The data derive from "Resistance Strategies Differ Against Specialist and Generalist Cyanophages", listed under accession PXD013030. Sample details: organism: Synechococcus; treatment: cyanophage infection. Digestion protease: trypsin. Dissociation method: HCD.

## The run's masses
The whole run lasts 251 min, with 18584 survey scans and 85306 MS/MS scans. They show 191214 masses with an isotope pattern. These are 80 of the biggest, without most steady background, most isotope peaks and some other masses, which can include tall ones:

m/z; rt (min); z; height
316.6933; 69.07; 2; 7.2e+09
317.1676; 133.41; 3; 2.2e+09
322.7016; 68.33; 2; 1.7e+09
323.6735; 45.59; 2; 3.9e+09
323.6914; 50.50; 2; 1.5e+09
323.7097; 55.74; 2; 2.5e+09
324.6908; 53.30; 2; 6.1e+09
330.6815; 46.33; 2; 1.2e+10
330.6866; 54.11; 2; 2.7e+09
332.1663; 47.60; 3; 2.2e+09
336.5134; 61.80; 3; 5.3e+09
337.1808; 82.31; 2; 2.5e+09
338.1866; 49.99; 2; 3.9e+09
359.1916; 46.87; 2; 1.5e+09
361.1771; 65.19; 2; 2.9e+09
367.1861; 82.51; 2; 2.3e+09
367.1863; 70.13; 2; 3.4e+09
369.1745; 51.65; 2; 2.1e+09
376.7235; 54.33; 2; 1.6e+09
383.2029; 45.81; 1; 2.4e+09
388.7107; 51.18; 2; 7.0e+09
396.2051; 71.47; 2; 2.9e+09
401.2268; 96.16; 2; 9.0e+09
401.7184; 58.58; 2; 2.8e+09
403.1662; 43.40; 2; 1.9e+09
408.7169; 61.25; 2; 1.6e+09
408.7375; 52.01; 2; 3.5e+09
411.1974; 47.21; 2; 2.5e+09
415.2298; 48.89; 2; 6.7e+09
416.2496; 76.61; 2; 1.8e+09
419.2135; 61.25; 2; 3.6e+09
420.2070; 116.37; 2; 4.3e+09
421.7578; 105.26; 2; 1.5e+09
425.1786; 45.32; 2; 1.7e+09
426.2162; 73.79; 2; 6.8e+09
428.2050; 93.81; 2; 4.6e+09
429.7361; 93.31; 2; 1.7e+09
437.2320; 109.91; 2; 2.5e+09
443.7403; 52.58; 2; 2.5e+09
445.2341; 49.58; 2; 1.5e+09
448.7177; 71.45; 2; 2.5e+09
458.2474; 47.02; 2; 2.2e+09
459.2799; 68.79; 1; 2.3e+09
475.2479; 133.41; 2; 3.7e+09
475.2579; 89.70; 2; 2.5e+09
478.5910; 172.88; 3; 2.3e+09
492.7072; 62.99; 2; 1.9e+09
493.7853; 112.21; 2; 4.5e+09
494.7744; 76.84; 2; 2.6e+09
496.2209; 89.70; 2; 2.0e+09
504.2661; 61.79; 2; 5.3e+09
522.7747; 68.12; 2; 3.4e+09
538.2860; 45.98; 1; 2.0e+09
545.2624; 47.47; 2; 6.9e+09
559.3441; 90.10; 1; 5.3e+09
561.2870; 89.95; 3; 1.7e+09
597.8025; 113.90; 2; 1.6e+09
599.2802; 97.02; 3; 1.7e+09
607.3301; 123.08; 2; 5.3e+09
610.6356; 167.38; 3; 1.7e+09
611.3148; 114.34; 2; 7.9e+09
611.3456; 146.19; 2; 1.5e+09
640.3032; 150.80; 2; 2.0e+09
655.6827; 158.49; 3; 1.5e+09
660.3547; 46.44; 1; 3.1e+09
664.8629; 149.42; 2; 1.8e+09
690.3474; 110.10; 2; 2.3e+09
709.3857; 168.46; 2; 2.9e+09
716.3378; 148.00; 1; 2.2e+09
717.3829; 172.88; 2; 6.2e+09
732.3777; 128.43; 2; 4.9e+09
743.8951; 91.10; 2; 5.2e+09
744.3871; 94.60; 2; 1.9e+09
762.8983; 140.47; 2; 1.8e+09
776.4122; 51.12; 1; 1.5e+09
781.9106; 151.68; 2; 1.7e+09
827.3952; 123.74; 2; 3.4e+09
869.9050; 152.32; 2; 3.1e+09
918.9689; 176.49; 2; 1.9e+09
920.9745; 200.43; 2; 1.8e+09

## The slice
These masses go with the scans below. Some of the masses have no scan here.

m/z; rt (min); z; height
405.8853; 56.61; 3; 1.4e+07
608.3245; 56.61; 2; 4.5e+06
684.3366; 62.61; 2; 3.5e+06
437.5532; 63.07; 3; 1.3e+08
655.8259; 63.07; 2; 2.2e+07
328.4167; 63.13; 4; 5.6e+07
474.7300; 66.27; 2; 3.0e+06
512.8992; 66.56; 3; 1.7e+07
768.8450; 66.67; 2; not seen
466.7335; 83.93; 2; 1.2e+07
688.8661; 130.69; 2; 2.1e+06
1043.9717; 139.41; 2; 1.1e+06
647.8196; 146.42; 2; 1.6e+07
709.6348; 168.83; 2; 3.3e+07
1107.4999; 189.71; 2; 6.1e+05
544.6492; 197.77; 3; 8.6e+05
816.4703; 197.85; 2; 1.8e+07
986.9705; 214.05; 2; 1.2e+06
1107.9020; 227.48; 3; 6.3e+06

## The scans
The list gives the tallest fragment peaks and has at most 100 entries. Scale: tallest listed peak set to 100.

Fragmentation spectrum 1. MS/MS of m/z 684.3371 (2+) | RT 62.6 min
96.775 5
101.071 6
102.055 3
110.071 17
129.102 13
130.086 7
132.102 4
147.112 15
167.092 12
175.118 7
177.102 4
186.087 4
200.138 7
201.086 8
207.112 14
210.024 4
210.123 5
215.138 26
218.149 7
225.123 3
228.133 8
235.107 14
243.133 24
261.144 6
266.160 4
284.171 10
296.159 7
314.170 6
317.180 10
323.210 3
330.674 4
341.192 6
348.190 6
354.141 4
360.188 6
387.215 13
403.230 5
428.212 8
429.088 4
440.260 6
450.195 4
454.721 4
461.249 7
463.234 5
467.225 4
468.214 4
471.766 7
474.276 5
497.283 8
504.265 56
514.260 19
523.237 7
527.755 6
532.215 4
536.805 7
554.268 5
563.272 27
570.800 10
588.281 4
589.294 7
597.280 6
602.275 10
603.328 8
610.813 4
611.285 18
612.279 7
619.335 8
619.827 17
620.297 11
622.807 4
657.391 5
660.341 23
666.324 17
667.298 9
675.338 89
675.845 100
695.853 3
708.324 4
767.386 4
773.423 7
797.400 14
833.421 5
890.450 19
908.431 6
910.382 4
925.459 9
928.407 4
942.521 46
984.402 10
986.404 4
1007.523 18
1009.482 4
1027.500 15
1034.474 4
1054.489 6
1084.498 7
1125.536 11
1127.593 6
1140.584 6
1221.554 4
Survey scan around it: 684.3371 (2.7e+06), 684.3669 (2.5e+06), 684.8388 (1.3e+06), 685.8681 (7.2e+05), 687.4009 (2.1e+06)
First choice: ELAEQHYGVH[Carbamidomethyl]K (confidence 50%)
Peak labels:
Q immonium: 101.071
a1: 102.055
H immonium: 110.071
y1-H2O: 129.102
y1-NH3: 130.086
y1: 147.112
a2: 215.138
b2-H2O: 225.123
b2: 243.133
b3-H2O: 296.159
b3: 314.170
y5²⁺: 330.674
y2: 341.192
y3: 440.260
y7-NH3²⁺: 454.721
y7²⁺: 463.234
y4: 497.283
y8²⁺: 527.755
y9-H2O²⁺: 554.268
y9²⁺: 563.272
b10-H2O²⁺: 602.275
y10-H2O²⁺: 610.813
b10²⁺: 611.285
y5: 660.341
parent-H2O²⁺: 675.338
parent-H2O²⁺ isotope: 675.845
b6: 708.324
y6: 797.400
y7-NH3: 908.431
y7: 925.459
b8: 928.407
b9-H2O: 1009.482
y8: 1054.489
y9: 1125.536
b10: 1221.554

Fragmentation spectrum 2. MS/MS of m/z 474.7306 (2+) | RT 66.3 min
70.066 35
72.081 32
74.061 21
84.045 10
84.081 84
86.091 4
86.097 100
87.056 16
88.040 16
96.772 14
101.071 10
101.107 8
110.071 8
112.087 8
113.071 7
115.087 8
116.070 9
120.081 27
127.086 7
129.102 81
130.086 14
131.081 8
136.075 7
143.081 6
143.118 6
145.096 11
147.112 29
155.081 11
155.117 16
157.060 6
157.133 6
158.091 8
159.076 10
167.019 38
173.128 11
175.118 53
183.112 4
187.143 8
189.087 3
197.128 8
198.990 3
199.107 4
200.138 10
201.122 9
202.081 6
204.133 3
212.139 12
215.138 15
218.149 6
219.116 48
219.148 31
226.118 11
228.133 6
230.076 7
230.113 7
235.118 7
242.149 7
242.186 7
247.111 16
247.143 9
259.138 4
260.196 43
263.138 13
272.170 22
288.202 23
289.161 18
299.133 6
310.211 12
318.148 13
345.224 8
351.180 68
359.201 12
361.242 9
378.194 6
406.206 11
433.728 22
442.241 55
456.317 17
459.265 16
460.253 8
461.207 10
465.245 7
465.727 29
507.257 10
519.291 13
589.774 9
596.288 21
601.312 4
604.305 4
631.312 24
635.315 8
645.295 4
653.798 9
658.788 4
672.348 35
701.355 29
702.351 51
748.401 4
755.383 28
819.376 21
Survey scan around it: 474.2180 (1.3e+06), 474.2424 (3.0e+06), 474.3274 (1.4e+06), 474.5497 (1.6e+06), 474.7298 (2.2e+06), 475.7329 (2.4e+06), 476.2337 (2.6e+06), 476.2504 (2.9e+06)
First choice: M[Oxidation]VAGLGDNR (confidence 98%)
Peak labels:
V immonium: 72.081
L/I immonium: 86.097
N immonium: 87.056
D immonium: 88.040
R-NH3 immonium: 112.087
y1-NH3: 158.091
y1: 175.118
b2-CH4SO: 183.112
a2: 219.116
int(VAG): 228.133
int(AGL): 242.149
b2: 247.111
y2: 289.161
b3: 318.148
y4: 461.207
parent-H2O²⁺: 465.727
y6: 631.312
y7: 702.351

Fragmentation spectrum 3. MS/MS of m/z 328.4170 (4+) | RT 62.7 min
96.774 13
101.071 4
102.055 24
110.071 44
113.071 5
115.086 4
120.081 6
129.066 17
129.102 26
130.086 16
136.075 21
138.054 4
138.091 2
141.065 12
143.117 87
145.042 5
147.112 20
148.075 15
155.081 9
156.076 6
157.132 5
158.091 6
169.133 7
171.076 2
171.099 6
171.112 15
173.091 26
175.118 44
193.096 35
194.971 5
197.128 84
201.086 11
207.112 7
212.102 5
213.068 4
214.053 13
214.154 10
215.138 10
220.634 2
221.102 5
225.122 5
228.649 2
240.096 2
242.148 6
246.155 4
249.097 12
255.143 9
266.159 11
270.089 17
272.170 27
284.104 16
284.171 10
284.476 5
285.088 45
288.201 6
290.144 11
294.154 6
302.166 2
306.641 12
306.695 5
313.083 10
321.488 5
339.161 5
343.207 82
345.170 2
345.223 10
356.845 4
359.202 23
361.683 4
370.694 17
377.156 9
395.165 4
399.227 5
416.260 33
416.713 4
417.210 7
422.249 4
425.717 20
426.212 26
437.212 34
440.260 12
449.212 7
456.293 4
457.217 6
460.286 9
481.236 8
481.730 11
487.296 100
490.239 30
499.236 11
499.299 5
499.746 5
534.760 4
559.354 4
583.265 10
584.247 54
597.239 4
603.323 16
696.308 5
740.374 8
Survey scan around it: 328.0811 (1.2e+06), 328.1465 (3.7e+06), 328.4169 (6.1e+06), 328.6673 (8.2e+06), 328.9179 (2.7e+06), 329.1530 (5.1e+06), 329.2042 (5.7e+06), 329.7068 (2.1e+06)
First choice: ELAEQHYGVHK (confidence 99%)
Peak labels:
Q immonium: 101.071
a1: 102.055
H immonium: 110.071
y1-H2O: 129.102
y1-NH3: 130.086
Y immonium: 136.075
y1: 147.112
a2: 215.138
y4²⁺: 220.634
b2-H2O: 225.122
y2-H2O: 266.159
y2: 284.171
y5²⁺: 302.166
y9³⁺: 356.845
y6²⁺: 370.694
y4-H2O: 422.249
y7-NH3²⁺: 426.212
y4: 440.260
y8-H2O²⁺: 490.239
y9²⁺: 534.760
y5: 603.323

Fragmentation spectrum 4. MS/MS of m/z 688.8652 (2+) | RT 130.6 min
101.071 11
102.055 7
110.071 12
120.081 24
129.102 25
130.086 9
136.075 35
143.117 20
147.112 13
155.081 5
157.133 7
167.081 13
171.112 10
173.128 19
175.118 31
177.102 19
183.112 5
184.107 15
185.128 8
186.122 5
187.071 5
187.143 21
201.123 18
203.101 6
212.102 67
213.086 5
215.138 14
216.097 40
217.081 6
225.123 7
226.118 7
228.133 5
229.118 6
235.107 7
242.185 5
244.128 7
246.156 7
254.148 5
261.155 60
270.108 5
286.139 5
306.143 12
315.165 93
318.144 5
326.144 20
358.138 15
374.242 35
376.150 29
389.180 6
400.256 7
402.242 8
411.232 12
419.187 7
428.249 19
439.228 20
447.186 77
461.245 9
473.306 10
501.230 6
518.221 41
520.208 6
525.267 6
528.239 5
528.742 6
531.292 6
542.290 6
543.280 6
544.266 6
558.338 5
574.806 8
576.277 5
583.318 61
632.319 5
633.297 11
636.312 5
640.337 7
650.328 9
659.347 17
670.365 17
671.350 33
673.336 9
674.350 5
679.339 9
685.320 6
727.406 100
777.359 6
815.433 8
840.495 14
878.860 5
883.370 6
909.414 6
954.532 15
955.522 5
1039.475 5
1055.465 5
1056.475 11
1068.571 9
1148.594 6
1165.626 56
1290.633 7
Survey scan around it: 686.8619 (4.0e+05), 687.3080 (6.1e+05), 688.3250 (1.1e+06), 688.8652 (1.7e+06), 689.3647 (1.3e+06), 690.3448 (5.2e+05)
First choice: PNPNNLPVELNR (confidence 99%)
Peak labels:
E immonium: 102.055
y1: 175.118
a2: 184.107
b2: 212.102
int(NPN): 326.144
y3: 402.242
int(PNNL): 439.228
b5-NH3: 520.208
y4: 531.292
y10-NH3²⁺: 574.806
y10²⁺: 583.318
b6-H2O: 632.319
b6-NH3: 633.297
y11²⁺: 640.337
b6: 650.328
y6: 727.406
y7: 840.495
y8: 954.532
y9: 1068.571
y10-NH3: 1148.594
y10: 1165.626

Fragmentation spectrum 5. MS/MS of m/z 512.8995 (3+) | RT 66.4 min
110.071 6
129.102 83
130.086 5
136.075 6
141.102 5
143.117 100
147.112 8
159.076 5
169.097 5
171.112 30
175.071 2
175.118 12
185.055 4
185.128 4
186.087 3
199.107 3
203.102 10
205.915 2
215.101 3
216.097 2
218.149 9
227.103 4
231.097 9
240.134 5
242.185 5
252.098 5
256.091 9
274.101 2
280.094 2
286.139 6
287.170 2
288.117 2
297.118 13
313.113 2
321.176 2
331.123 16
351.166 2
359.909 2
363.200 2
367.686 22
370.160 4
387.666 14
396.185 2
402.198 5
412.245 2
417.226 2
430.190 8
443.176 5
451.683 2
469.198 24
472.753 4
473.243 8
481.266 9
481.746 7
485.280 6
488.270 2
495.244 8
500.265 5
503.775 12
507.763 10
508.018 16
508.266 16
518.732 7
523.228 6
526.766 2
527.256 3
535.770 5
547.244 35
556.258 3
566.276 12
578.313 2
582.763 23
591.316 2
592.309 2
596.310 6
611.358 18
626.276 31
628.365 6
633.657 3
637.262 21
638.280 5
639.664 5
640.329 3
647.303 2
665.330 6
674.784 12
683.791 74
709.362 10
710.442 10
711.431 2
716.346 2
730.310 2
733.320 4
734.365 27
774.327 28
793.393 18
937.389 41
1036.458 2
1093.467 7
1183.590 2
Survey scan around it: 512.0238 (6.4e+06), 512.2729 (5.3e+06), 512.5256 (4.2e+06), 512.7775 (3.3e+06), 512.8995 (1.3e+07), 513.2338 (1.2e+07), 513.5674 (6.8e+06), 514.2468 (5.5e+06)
First choice: AVDSAGVYHNC[Carbamidomethyl]STR (confidence 99%)
Peak labels:
H immonium: 110.071
Y immonium: 136.075
a2: 143.117
int(SA): 159.076
b2: 171.112
y1: 175.118
int(VD): 215.101
int(SAG): 216.097
int(DSA-H2O): 256.091
int(DSA): 274.101
b3: 286.139
int(DSAG): 331.123
y3: 363.200
y6²⁺: 387.666
y7²⁺: 469.198
y8²⁺: 518.732
y4: 523.228
y9²⁺: 547.244
y10²⁺: 582.763
y11²⁺: 626.276
y5: 637.262
y12-H2O²⁺: 674.784
y12²⁺: 683.791
y13²⁺: 733.320
y6: 774.327
y7: 937.389
y8: 1036.458
y9: 1093.467

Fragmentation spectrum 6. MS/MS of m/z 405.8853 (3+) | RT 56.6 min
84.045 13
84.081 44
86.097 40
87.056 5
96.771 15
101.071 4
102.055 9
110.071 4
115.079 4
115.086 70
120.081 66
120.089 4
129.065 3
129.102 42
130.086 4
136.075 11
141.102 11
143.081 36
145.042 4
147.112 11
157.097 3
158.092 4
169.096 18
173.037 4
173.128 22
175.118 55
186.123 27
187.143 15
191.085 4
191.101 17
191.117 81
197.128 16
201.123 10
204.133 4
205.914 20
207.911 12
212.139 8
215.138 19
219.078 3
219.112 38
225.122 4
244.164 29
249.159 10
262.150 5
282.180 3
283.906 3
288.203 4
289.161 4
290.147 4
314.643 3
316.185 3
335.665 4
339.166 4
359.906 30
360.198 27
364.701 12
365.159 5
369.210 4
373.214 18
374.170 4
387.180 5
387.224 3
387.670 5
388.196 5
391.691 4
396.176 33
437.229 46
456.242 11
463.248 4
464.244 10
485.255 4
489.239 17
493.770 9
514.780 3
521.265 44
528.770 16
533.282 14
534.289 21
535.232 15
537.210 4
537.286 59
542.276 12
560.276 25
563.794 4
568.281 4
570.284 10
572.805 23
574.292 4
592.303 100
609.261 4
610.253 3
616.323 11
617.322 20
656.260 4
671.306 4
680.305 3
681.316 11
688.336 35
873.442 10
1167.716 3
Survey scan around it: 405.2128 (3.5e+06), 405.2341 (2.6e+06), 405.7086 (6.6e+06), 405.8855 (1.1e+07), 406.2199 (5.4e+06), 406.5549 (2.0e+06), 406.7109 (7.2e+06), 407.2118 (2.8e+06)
First choice: AASLK[Carbamidomethyl]QAEANR (confidence 90%)
Peak labels:
E-H2O immonium: 84.045
L/I immonium: 86.097
N immonium: 87.056
Q immonium: 101.071
E immonium: 102.055
a2: 115.086
b2: 143.081
y1-NH3: 158.092
y1: 175.118
y2: 289.161
y6-H2O²⁺: 335.665
y3: 360.198
y7²⁺: 437.229
b9²⁺: 464.244
y8-NH3²⁺: 485.255
y4: 489.239
y8²⁺: 493.770
b10²⁺: 521.265
y9-NH3²⁺: 528.770
y9²⁺: 537.286
y5: 560.276
y10-H2O²⁺: 563.794
y10²⁺: 572.805
y6-NH3: 671.306
y6: 688.336
y7: 873.442

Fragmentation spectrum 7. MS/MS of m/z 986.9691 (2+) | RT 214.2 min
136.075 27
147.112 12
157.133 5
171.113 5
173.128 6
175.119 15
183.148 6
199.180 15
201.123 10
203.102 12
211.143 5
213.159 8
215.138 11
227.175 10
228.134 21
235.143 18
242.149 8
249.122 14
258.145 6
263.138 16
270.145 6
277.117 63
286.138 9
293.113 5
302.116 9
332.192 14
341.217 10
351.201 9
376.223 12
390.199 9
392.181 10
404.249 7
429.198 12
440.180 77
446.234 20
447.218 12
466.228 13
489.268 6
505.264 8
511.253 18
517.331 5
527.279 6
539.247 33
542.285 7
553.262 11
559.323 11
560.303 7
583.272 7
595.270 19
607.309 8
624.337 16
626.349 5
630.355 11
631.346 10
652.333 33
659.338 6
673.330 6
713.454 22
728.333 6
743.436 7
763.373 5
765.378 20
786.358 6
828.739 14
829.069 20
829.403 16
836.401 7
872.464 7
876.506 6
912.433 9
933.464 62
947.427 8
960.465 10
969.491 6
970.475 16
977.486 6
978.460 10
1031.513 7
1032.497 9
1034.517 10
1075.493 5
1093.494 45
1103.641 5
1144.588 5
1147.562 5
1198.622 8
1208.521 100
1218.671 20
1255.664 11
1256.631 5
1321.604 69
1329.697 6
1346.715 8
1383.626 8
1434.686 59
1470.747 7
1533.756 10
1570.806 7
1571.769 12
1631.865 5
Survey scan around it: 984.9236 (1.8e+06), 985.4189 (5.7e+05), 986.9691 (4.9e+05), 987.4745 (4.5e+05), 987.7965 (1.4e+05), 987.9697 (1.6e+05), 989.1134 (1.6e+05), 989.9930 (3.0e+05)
First choice: no peptide assigned

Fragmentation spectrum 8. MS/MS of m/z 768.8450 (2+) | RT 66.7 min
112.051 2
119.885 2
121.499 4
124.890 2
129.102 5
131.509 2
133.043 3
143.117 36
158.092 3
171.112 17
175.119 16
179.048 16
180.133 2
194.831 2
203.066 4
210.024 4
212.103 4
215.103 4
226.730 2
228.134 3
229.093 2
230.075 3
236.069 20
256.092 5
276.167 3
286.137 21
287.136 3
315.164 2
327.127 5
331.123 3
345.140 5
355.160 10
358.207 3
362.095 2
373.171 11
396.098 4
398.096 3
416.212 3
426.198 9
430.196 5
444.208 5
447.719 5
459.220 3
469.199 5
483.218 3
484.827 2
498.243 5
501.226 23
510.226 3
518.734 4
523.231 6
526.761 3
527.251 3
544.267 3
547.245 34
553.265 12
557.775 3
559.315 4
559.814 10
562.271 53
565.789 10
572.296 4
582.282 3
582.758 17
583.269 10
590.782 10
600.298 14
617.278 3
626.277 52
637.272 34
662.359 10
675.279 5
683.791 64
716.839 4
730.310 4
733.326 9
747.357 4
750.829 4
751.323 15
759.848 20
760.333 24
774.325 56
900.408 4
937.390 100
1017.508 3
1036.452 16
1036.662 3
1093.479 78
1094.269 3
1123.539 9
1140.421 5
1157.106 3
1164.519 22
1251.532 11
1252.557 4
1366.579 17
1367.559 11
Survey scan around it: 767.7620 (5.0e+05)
Same neutral mass as scan 5, at another charge and at about the same time. The peaks in common include that scan's y8, y8²⁺, y9, y9²⁺, y10²⁺, y11²⁺, y12²⁺ and y13²⁺.
First choice: AVDSAGVYHNC[Carbamidomethyl]STR (confidence 99%)
Peak labels:
C(cam) immonium: 133.043
a2: 143.117
y1-NH3: 158.092
b2: 171.112
y1: 175.119
int(DS): 203.066
int(VD): 215.103
int(AGV): 228.134
y2: 276.167
b3: 286.137
int(SAGV): 315.164
int(DSAG): 331.123
b4-H2O: 355.160
b4: 373.171
a5: 416.212
b5-H2O: 426.198
b5: 444.208
y7²⁺: 469.199
b6-H2O: 483.218
b6: 501.226
y8-NH3²⁺: 510.226
y8²⁺: 518.734
y4: 523.231
y9²⁺: 547.245
b7-H2O: 582.282
y10²⁺: 582.758
b7: 600.298
y11-H2O²⁺: 617.278
y11²⁺: 626.277
y5: 637.272
y12-NH3²⁺: 675.279
y12²⁺: 683.791
y13²⁺: 733.326
parent-H2O²⁺: 759.848
parent-NH3²⁺: 760.333
y6: 774.325
b9: 900.408
y7: 937.390
y8: 1036.452
y9: 1093.479
y10: 1164.519
y11: 1251.532
y12: 1366.579

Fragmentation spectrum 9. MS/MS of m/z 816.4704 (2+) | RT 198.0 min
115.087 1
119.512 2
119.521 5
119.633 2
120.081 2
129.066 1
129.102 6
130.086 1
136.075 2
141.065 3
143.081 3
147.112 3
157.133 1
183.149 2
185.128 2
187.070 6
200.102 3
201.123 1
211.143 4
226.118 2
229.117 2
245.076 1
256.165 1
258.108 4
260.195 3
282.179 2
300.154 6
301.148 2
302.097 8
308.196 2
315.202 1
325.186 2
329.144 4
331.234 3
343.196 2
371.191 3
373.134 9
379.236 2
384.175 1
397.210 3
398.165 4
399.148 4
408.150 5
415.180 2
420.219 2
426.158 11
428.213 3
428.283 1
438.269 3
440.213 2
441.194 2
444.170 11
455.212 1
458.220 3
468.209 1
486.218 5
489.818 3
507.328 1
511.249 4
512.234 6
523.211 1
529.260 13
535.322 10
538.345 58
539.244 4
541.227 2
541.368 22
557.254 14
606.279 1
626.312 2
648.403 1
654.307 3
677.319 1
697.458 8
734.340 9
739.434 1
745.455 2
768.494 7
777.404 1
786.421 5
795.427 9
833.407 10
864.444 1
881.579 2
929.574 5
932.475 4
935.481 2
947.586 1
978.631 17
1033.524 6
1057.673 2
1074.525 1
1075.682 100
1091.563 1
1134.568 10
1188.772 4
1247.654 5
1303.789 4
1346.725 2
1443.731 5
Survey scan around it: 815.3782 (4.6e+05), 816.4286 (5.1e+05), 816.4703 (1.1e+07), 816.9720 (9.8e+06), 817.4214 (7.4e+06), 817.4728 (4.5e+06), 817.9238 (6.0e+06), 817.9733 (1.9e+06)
First choice: AAGEDLPPLAGVPIAIK (confidence 99%)
Peak labels:
a2: 115.087
int(AG): 129.066
y1-H2O: 129.102
y1-NH3: 130.086
b2: 143.081
y1: 147.112
int(LA-CO): 157.133
int(LP-CO): 183.149
int(LA): 185.128
int(GE): 187.070
b3: 200.102
int(DL-CO): 201.123
int(LP): 211.143
int(DL): 229.117
int(ED): 245.076
int(AGE): 258.108
y2: 260.195
int(PLA): 282.179
a4: 301.148
int(GED): 302.097
int(LPP): 308.196
int(AGVP): 325.186
b4: 329.144
y3: 331.234
int(AGED): 373.134
int(PPLA): 379.236
int(GEDL): 415.180
b5-H2O: 426.158
int(PLAGV): 438.269
b5: 444.170
int(EDLP): 455.212
y10²⁺: 489.818
a6: 529.260
int(PPLAGV): 535.322
y11²⁺: 538.345
b6-H2O: 539.244
y5: 541.368
b6: 557.254
a7: 626.312
b7: 654.307
y7: 697.458
y8: 768.494
b9: 864.444
y9: 881.579
b10: 935.481
y10: 978.631
y11: 1075.682
b12: 1091.563
y12: 1188.772
y13: 1303.789

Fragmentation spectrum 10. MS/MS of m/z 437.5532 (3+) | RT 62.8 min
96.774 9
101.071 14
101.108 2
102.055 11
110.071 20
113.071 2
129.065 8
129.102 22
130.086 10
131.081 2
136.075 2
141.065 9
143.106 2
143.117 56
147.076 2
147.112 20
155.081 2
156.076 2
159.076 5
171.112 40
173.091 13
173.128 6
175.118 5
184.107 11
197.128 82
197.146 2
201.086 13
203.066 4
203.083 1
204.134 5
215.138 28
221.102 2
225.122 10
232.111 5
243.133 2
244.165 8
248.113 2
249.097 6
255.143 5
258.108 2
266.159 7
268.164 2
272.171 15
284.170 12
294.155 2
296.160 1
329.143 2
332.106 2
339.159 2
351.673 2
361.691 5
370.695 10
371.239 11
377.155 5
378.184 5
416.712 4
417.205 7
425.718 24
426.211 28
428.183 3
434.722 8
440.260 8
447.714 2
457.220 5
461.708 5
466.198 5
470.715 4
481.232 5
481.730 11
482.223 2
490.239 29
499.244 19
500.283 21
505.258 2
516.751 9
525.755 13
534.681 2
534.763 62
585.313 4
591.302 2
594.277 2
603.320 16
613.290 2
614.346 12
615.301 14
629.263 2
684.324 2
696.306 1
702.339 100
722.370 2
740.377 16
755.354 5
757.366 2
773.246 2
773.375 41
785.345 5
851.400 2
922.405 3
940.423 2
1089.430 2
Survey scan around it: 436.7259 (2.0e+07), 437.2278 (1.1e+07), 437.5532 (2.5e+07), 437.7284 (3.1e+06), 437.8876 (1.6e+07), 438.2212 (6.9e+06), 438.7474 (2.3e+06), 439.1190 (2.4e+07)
Same neutral mass as scan 3, in a different charge state and at about the same time. Recurring here: that scan's y1, y2, y4, y5, y6²⁺ and y9²⁺.
First choice: ELAEQHYGVHK (confidence 99%)
Peak labels:
Q immonium: 101.071
K immonium: 101.108
a1: 102.055
H immonium: 110.071
y1-H2O: 129.102
y1-NH3: 130.086
Y immonium: 136.075
y1: 147.112
a2: 215.138
b2-H2O: 225.122
b2: 243.133
y2-H2O: 266.159
y2: 284.170
int(GVH): 294.155
b3-H2O: 296.160
int(AEQ): 329.143
y6²⁺: 370.695
y7-NH3²⁺: 426.211
y7²⁺: 434.722
y4: 440.260
int(HYGV): 457.220
y8-H2O²⁺: 490.239
y8²⁺: 499.244
y9-H2O²⁺: 525.755
y9²⁺: 534.763
y10²⁺: 591.302
y5: 603.320
y6: 740.377

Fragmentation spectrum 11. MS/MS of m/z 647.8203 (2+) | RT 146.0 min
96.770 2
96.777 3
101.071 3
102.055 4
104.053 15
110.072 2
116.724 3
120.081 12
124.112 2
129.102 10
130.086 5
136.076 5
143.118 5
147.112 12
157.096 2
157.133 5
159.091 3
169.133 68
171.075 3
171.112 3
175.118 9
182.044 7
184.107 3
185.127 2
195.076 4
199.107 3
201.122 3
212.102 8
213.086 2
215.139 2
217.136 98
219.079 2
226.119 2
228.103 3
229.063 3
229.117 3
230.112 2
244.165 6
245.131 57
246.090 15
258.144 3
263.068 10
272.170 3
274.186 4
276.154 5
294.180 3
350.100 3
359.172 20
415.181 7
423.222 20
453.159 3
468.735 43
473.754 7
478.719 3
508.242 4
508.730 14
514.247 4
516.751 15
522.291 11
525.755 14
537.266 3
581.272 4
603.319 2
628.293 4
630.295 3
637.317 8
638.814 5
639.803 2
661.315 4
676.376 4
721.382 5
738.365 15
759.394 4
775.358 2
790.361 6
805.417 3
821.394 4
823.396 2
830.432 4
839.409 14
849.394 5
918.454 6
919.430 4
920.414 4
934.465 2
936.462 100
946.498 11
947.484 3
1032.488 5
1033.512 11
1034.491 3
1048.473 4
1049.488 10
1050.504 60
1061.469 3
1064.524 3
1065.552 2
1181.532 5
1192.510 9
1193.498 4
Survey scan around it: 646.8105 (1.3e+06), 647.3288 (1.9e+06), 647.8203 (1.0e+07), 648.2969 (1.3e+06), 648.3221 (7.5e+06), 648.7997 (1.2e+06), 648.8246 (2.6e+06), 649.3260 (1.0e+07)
First choice: LMNPTTDVFEK (confidence 99%)
Peak labels:
E immonium: 102.055
M immonium: 104.053
F immonium: 120.081
y1-H2O: 129.102
y1-NH3: 130.086
y1: 147.112
int(PT-CO): 171.112
int(NP-CO): 184.107
int(PT): 199.107
int(NP): 212.102
a2: 217.136
b2: 245.131
int(MN): 246.090
y2-H2O: 258.144
y2: 276.154
b3: 359.172
int(PTTD): 415.181
y3: 423.222
y8²⁺: 468.735
int(PTTDV): 514.247
y9-H2O²⁺: 516.751
y4: 522.291
y9²⁺: 525.755
y5: 637.317
parent-H2O²⁺: 638.814
int(PTTDVF): 661.315
y6: 738.365
y7-H2O: 821.394
y7: 839.409
y8-H2O: 918.454
y8-NH3: 919.430
y8: 936.462
y9-H2O: 1032.488
y9: 1050.504

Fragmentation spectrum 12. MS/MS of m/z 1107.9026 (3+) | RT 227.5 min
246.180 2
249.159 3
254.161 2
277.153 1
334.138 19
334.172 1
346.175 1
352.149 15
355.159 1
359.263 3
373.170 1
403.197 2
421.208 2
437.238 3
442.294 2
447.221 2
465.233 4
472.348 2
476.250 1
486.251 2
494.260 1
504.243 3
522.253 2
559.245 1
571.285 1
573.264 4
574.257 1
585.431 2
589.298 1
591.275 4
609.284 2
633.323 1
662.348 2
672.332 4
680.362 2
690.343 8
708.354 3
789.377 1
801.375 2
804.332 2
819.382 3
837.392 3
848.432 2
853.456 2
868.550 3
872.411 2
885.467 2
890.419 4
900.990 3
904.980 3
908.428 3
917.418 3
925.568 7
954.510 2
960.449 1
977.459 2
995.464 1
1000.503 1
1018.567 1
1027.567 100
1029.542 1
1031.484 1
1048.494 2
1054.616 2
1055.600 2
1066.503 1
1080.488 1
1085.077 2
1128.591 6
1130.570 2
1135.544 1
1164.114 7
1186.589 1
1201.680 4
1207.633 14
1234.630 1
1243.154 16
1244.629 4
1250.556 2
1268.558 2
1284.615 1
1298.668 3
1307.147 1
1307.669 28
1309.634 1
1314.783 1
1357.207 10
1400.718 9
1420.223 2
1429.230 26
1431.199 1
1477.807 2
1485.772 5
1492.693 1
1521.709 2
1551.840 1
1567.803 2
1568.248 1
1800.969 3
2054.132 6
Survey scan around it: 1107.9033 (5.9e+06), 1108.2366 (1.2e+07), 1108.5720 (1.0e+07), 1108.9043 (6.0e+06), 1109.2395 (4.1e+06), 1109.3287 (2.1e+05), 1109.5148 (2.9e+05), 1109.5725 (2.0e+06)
First choice: TSYLGSVEASASDPRPPEYIFEGPGELLLVK (confidence 99%)
Peak labels:
y2: 246.180
int(YL-CO): 249.159
int(PR): 254.161
int(YL): 277.153
b3-H2O: 334.138
int(YLG): 334.172
b3: 352.149
y3: 359.263
int(GSVE): 373.170
int(SYLG): 421.208
a4: 437.238
b4-H2O: 447.221
b4: 465.233
y4: 472.348
a5: 494.260
b5-H2O: 504.243
b5: 522.253
y5: 585.431
b6-H2O: 591.275
b6: 609.284
a7: 680.362
b7-H2O: 690.343
b7: 708.354
b16-NH3²⁺: 801.375
b8-H2O: 819.382
b8: 837.392
y8: 868.550
b9-H2O: 890.419
y16²⁺: 900.990
b9: 908.428
y9: 925.568
b10-H2O: 977.459
b10: 995.464
y18-H2O²⁺: 1018.567
y18²⁺: 1027.567
b11-H2O: 1048.494
y10: 1054.616
b11: 1066.503
y19²⁺: 1085.077
y20²⁺: 1128.591
y21²⁺: 1164.114
y11: 1201.680
y22²⁺: 1207.633
y23-NH3²⁺: 1234.630
y23²⁺: 1243.154
b13-H2O: 1250.556
b13: 1268.558
y24-H2O²⁺: 1298.668
y24²⁺: 1307.669
y25²⁺: 1357.207
y26²⁺: 1400.718
y27-H2O²⁺: 1420.223
y27²⁺: 1429.230
y28²⁺: 1485.772
b15: 1521.709
y16: 1800.969
y18: 2054.132

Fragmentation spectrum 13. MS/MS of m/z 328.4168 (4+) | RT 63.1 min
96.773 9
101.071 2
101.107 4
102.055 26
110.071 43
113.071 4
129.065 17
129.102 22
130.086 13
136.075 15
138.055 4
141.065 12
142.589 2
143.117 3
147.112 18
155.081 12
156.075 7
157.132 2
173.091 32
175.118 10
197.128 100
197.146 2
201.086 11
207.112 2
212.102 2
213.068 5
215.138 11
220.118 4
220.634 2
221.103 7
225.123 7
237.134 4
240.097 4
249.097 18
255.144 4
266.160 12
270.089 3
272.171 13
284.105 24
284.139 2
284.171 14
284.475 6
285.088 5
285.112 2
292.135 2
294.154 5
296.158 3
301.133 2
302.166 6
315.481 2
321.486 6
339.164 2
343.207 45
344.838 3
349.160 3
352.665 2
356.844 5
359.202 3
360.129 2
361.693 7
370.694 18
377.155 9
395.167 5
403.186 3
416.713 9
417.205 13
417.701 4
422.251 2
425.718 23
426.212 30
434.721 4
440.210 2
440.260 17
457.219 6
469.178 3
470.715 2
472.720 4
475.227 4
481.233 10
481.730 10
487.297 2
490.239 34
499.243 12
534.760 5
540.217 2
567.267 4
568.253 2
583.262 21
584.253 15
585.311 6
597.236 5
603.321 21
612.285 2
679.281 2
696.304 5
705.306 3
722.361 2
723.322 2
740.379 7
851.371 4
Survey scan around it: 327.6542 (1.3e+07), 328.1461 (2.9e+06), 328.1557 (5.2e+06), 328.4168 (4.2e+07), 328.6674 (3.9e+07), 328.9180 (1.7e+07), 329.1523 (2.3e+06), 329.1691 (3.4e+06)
The same neutral mass as scan 10, in a different charge state and at about the same time. Shared peaks include scan 10's y2, y4, y5, y6, y6²⁺, y7²⁺, y8²⁺ and y9²⁺.
First choice: ELAEQHYGVHK (confidence 99%)
Peak labels:
Q immonium: 101.071
K immonium: 101.107
a1: 102.055
H immonium: 110.071
y1-H2O: 129.102
y1-NH3: 130.086
Y immonium: 136.075
y2²⁺: 142.589
y1: 147.112
a2: 215.138
y4²⁺: 220.634
b2-H2O: 225.123
y2-H2O: 266.160
y2: 284.171
int(GVH): 294.154
b3-H2O: 296.158
y5²⁺: 302.166
y9³⁺: 356.844
y6²⁺: 370.694
int(EQH-H2O): 377.155
int(EQH): 395.167
y4-H2O: 422.251
y7-NH3²⁺: 426.212
y7²⁺: 434.721
y4: 440.260
int(HYGV): 457.219
y8-H2O²⁺: 490.239
y8²⁺: 499.243
y9²⁺: 534.760
y5: 603.321
y6: 740.379

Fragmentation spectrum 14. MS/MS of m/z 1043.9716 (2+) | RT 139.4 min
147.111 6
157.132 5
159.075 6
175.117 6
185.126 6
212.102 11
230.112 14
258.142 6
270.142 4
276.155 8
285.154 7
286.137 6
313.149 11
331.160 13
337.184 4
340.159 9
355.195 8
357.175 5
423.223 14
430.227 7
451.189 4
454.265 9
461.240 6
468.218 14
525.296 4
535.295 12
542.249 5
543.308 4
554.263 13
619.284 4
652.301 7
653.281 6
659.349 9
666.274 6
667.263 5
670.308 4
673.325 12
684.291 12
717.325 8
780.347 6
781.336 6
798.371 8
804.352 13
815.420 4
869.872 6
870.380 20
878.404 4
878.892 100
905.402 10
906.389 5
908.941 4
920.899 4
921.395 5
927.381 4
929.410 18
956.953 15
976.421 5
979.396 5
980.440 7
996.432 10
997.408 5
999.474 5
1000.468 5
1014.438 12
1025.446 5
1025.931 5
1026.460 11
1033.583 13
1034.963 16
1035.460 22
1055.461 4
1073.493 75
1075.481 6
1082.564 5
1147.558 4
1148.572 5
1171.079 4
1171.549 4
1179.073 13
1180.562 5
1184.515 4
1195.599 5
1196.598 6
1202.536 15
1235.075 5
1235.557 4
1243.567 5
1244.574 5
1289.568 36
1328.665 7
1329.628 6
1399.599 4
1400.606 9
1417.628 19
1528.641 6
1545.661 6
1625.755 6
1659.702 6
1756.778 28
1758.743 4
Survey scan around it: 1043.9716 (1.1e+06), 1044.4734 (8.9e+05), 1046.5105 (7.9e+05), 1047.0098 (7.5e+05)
First choice: TGATPNQQSEPATSYMFEK (confidence 99%)
Peak labels:
y1: 147.111
b2: 159.075
b3-H2O: 212.102
b3: 230.112
y2-H2O: 258.142
int(ATP): 270.142
y2: 276.155
b4-H2O: 313.149
b4: 331.160
int(PNQ): 340.159
int(PATS): 357.175
y3: 423.223
int(PNQQ): 468.218
b6: 542.249
y4: 554.263
b7-H2O: 652.301
b7-NH3: 653.281
b7: 670.308
int(PNQQSE): 684.291
y5: 717.325
b8-NH3: 781.336
b8: 798.371
y6: 804.352
y15-NH3²⁺: 870.380
y15²⁺: 878.892
y7: 905.402
y16-NH3²⁺: 920.899
y16-NH3²⁺ isotope: 921.395
y16²⁺: 929.410
b10-H2O: 996.432
b10-NH3: 997.408
b10: 1014.438
parent-H2O²⁺: 1034.963
parent-NH3²⁺: 1035.460
y9: 1073.493
y10-H2O: 1184.515
y10: 1202.536
y11: 1289.568
y12-H2O: 1399.599
y12-NH3: 1400.606
y12: 1417.628
y13-NH3: 1528.641
y15: 1756.778

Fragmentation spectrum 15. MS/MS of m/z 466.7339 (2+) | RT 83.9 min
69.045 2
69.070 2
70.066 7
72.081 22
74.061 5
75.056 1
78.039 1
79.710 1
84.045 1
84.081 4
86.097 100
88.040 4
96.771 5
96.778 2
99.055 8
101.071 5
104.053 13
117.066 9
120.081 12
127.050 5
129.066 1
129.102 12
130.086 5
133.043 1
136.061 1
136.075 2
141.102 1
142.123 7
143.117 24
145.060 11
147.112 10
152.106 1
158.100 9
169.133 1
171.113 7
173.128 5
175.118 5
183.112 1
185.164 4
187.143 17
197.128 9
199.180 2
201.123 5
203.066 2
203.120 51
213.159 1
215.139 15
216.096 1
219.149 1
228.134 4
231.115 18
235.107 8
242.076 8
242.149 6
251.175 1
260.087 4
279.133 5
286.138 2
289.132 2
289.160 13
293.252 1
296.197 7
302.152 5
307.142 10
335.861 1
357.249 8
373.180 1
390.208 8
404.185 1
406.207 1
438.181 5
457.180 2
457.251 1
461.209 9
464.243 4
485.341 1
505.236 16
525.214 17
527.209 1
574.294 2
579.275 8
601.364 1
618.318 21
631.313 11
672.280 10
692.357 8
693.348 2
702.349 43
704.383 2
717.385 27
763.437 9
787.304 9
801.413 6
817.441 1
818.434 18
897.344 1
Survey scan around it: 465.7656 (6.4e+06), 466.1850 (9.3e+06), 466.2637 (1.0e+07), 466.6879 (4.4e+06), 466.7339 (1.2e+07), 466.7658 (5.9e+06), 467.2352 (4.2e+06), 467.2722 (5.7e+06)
Against scan 2, this peptide measures about 15.99 Da lighter. Recurring here: scan 2's y1, y2, y4, y6 and y7. Shifted by that mass: scan 2's b2 to 231.115, b3 to 302.152.
First choice: MVAGLGDNR (confidence 99%)
Peak labels:
V immonium: 72.081
L/I immonium: 86.097
D immonium: 88.040
M immonium: 104.053
y1: 175.118
a2: 203.120
int(VAG): 228.134
b2: 231.115
int(AGL): 242.149
y5-NH3²⁺: 279.133
int(LGD): 286.138
y2: 289.160
b3: 302.152
y3: 404.185
y4: 461.209
y5: 574.294
y6: 631.313
y7: 702.349
y8: 801.413

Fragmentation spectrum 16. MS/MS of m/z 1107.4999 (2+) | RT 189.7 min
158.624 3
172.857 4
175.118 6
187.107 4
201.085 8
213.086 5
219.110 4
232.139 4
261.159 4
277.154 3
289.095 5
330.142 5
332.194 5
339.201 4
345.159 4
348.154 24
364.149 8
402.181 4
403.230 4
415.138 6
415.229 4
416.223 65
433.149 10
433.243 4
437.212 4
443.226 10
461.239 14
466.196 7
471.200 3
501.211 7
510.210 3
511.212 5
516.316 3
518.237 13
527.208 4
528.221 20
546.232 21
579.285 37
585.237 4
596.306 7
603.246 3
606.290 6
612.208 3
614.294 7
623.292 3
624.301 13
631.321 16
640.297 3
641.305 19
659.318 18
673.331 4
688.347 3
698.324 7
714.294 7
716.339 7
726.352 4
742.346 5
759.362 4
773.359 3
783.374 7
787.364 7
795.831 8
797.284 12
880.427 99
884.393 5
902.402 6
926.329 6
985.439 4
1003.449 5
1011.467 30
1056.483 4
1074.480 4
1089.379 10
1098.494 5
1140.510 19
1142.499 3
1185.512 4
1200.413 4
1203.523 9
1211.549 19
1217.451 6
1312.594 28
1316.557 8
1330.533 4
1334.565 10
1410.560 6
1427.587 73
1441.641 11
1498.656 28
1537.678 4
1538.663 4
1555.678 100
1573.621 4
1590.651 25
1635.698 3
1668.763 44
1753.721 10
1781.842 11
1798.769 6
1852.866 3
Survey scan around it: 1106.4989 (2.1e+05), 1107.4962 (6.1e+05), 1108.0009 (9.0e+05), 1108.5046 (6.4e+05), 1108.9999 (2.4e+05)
First choice: GSGC[Carbamidomethyl]ALLGGETAEMPGFYPSGR (confidence 99%)
Peak labels:
y1: 175.118
int(AE): 201.085
y2: 232.139
int(GC[Carbamidomethyl]A): 289.095
int(YPS-H2O): 330.142
int(C[Carbamidomethyl]AL): 345.159
int(YPS): 348.154
int(GC[Carbamidomethyl]AL): 402.181
b5-H2O: 415.138
y4: 416.223
b5: 433.149
a6: 518.237
b6-H2O: 528.221
b6: 546.232
y5: 579.285
a7: 631.321
b7-H2O: 641.305
b7: 659.318
b8-H2O: 698.324
b8: 716.339
y6: 726.352
b9: 773.359
y7: 783.374
y8: 880.427
b10-H2O: 884.393
b10: 902.402
b11-H2O: 985.439
b11: 1003.449
y9: 1011.467
b12-H2O: 1056.483
b12: 1074.480
parent-H2O²⁺: 1098.494
y10: 1140.510
b13-H2O: 1185.512
b13: 1203.523
y11: 1211.549
y12: 1312.594
b14-H2O: 1316.557
b14: 1334.565
y13: 1441.641
y14: 1498.656
y15-H2O: 1537.678
y15-NH3: 1538.663
y15: 1555.678
b17: 1635.698
y16: 1668.763
y17: 1781.842
b18: 1798.769

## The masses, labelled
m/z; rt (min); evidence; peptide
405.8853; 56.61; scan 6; AASLK[Carbamidomethyl]QAEANR
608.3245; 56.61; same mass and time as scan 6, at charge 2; AASLK[Carbamidomethyl]QAEANR
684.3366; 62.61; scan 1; ELAEQHYGVH[Carbamidomethyl]K (only a guess)
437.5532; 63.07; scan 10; ELAEQHYGVHK
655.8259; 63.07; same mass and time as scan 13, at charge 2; ELAEQHYGVHK
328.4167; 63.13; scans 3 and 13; ELAEQHYGVHK
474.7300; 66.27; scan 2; M[Oxidation]VAGLGDNR
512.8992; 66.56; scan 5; AVDSAGVYHNC[Carbamidomethyl]STR
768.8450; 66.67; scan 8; AVDSAGVYHNC[Carbamidomethyl]STR
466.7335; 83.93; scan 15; MVAGLGDNR
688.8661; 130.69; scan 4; PNPNNLPVELNR
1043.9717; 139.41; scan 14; TGATPNQQSEPATSYMFEK
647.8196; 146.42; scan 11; LMNPTTDVFEK
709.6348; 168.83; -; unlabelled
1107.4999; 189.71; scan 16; GSGC[Carbamidomethyl]ALLGGETAEMPGFYPSGR
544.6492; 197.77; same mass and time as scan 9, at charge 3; AAGEDLPPLAGVPIAIK
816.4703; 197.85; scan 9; AAGEDLPPLAGVPIAIK
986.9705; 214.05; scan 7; unlabelled
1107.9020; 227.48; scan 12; TSYLGSVEASASDPRPPEYIFEGPGELLLVK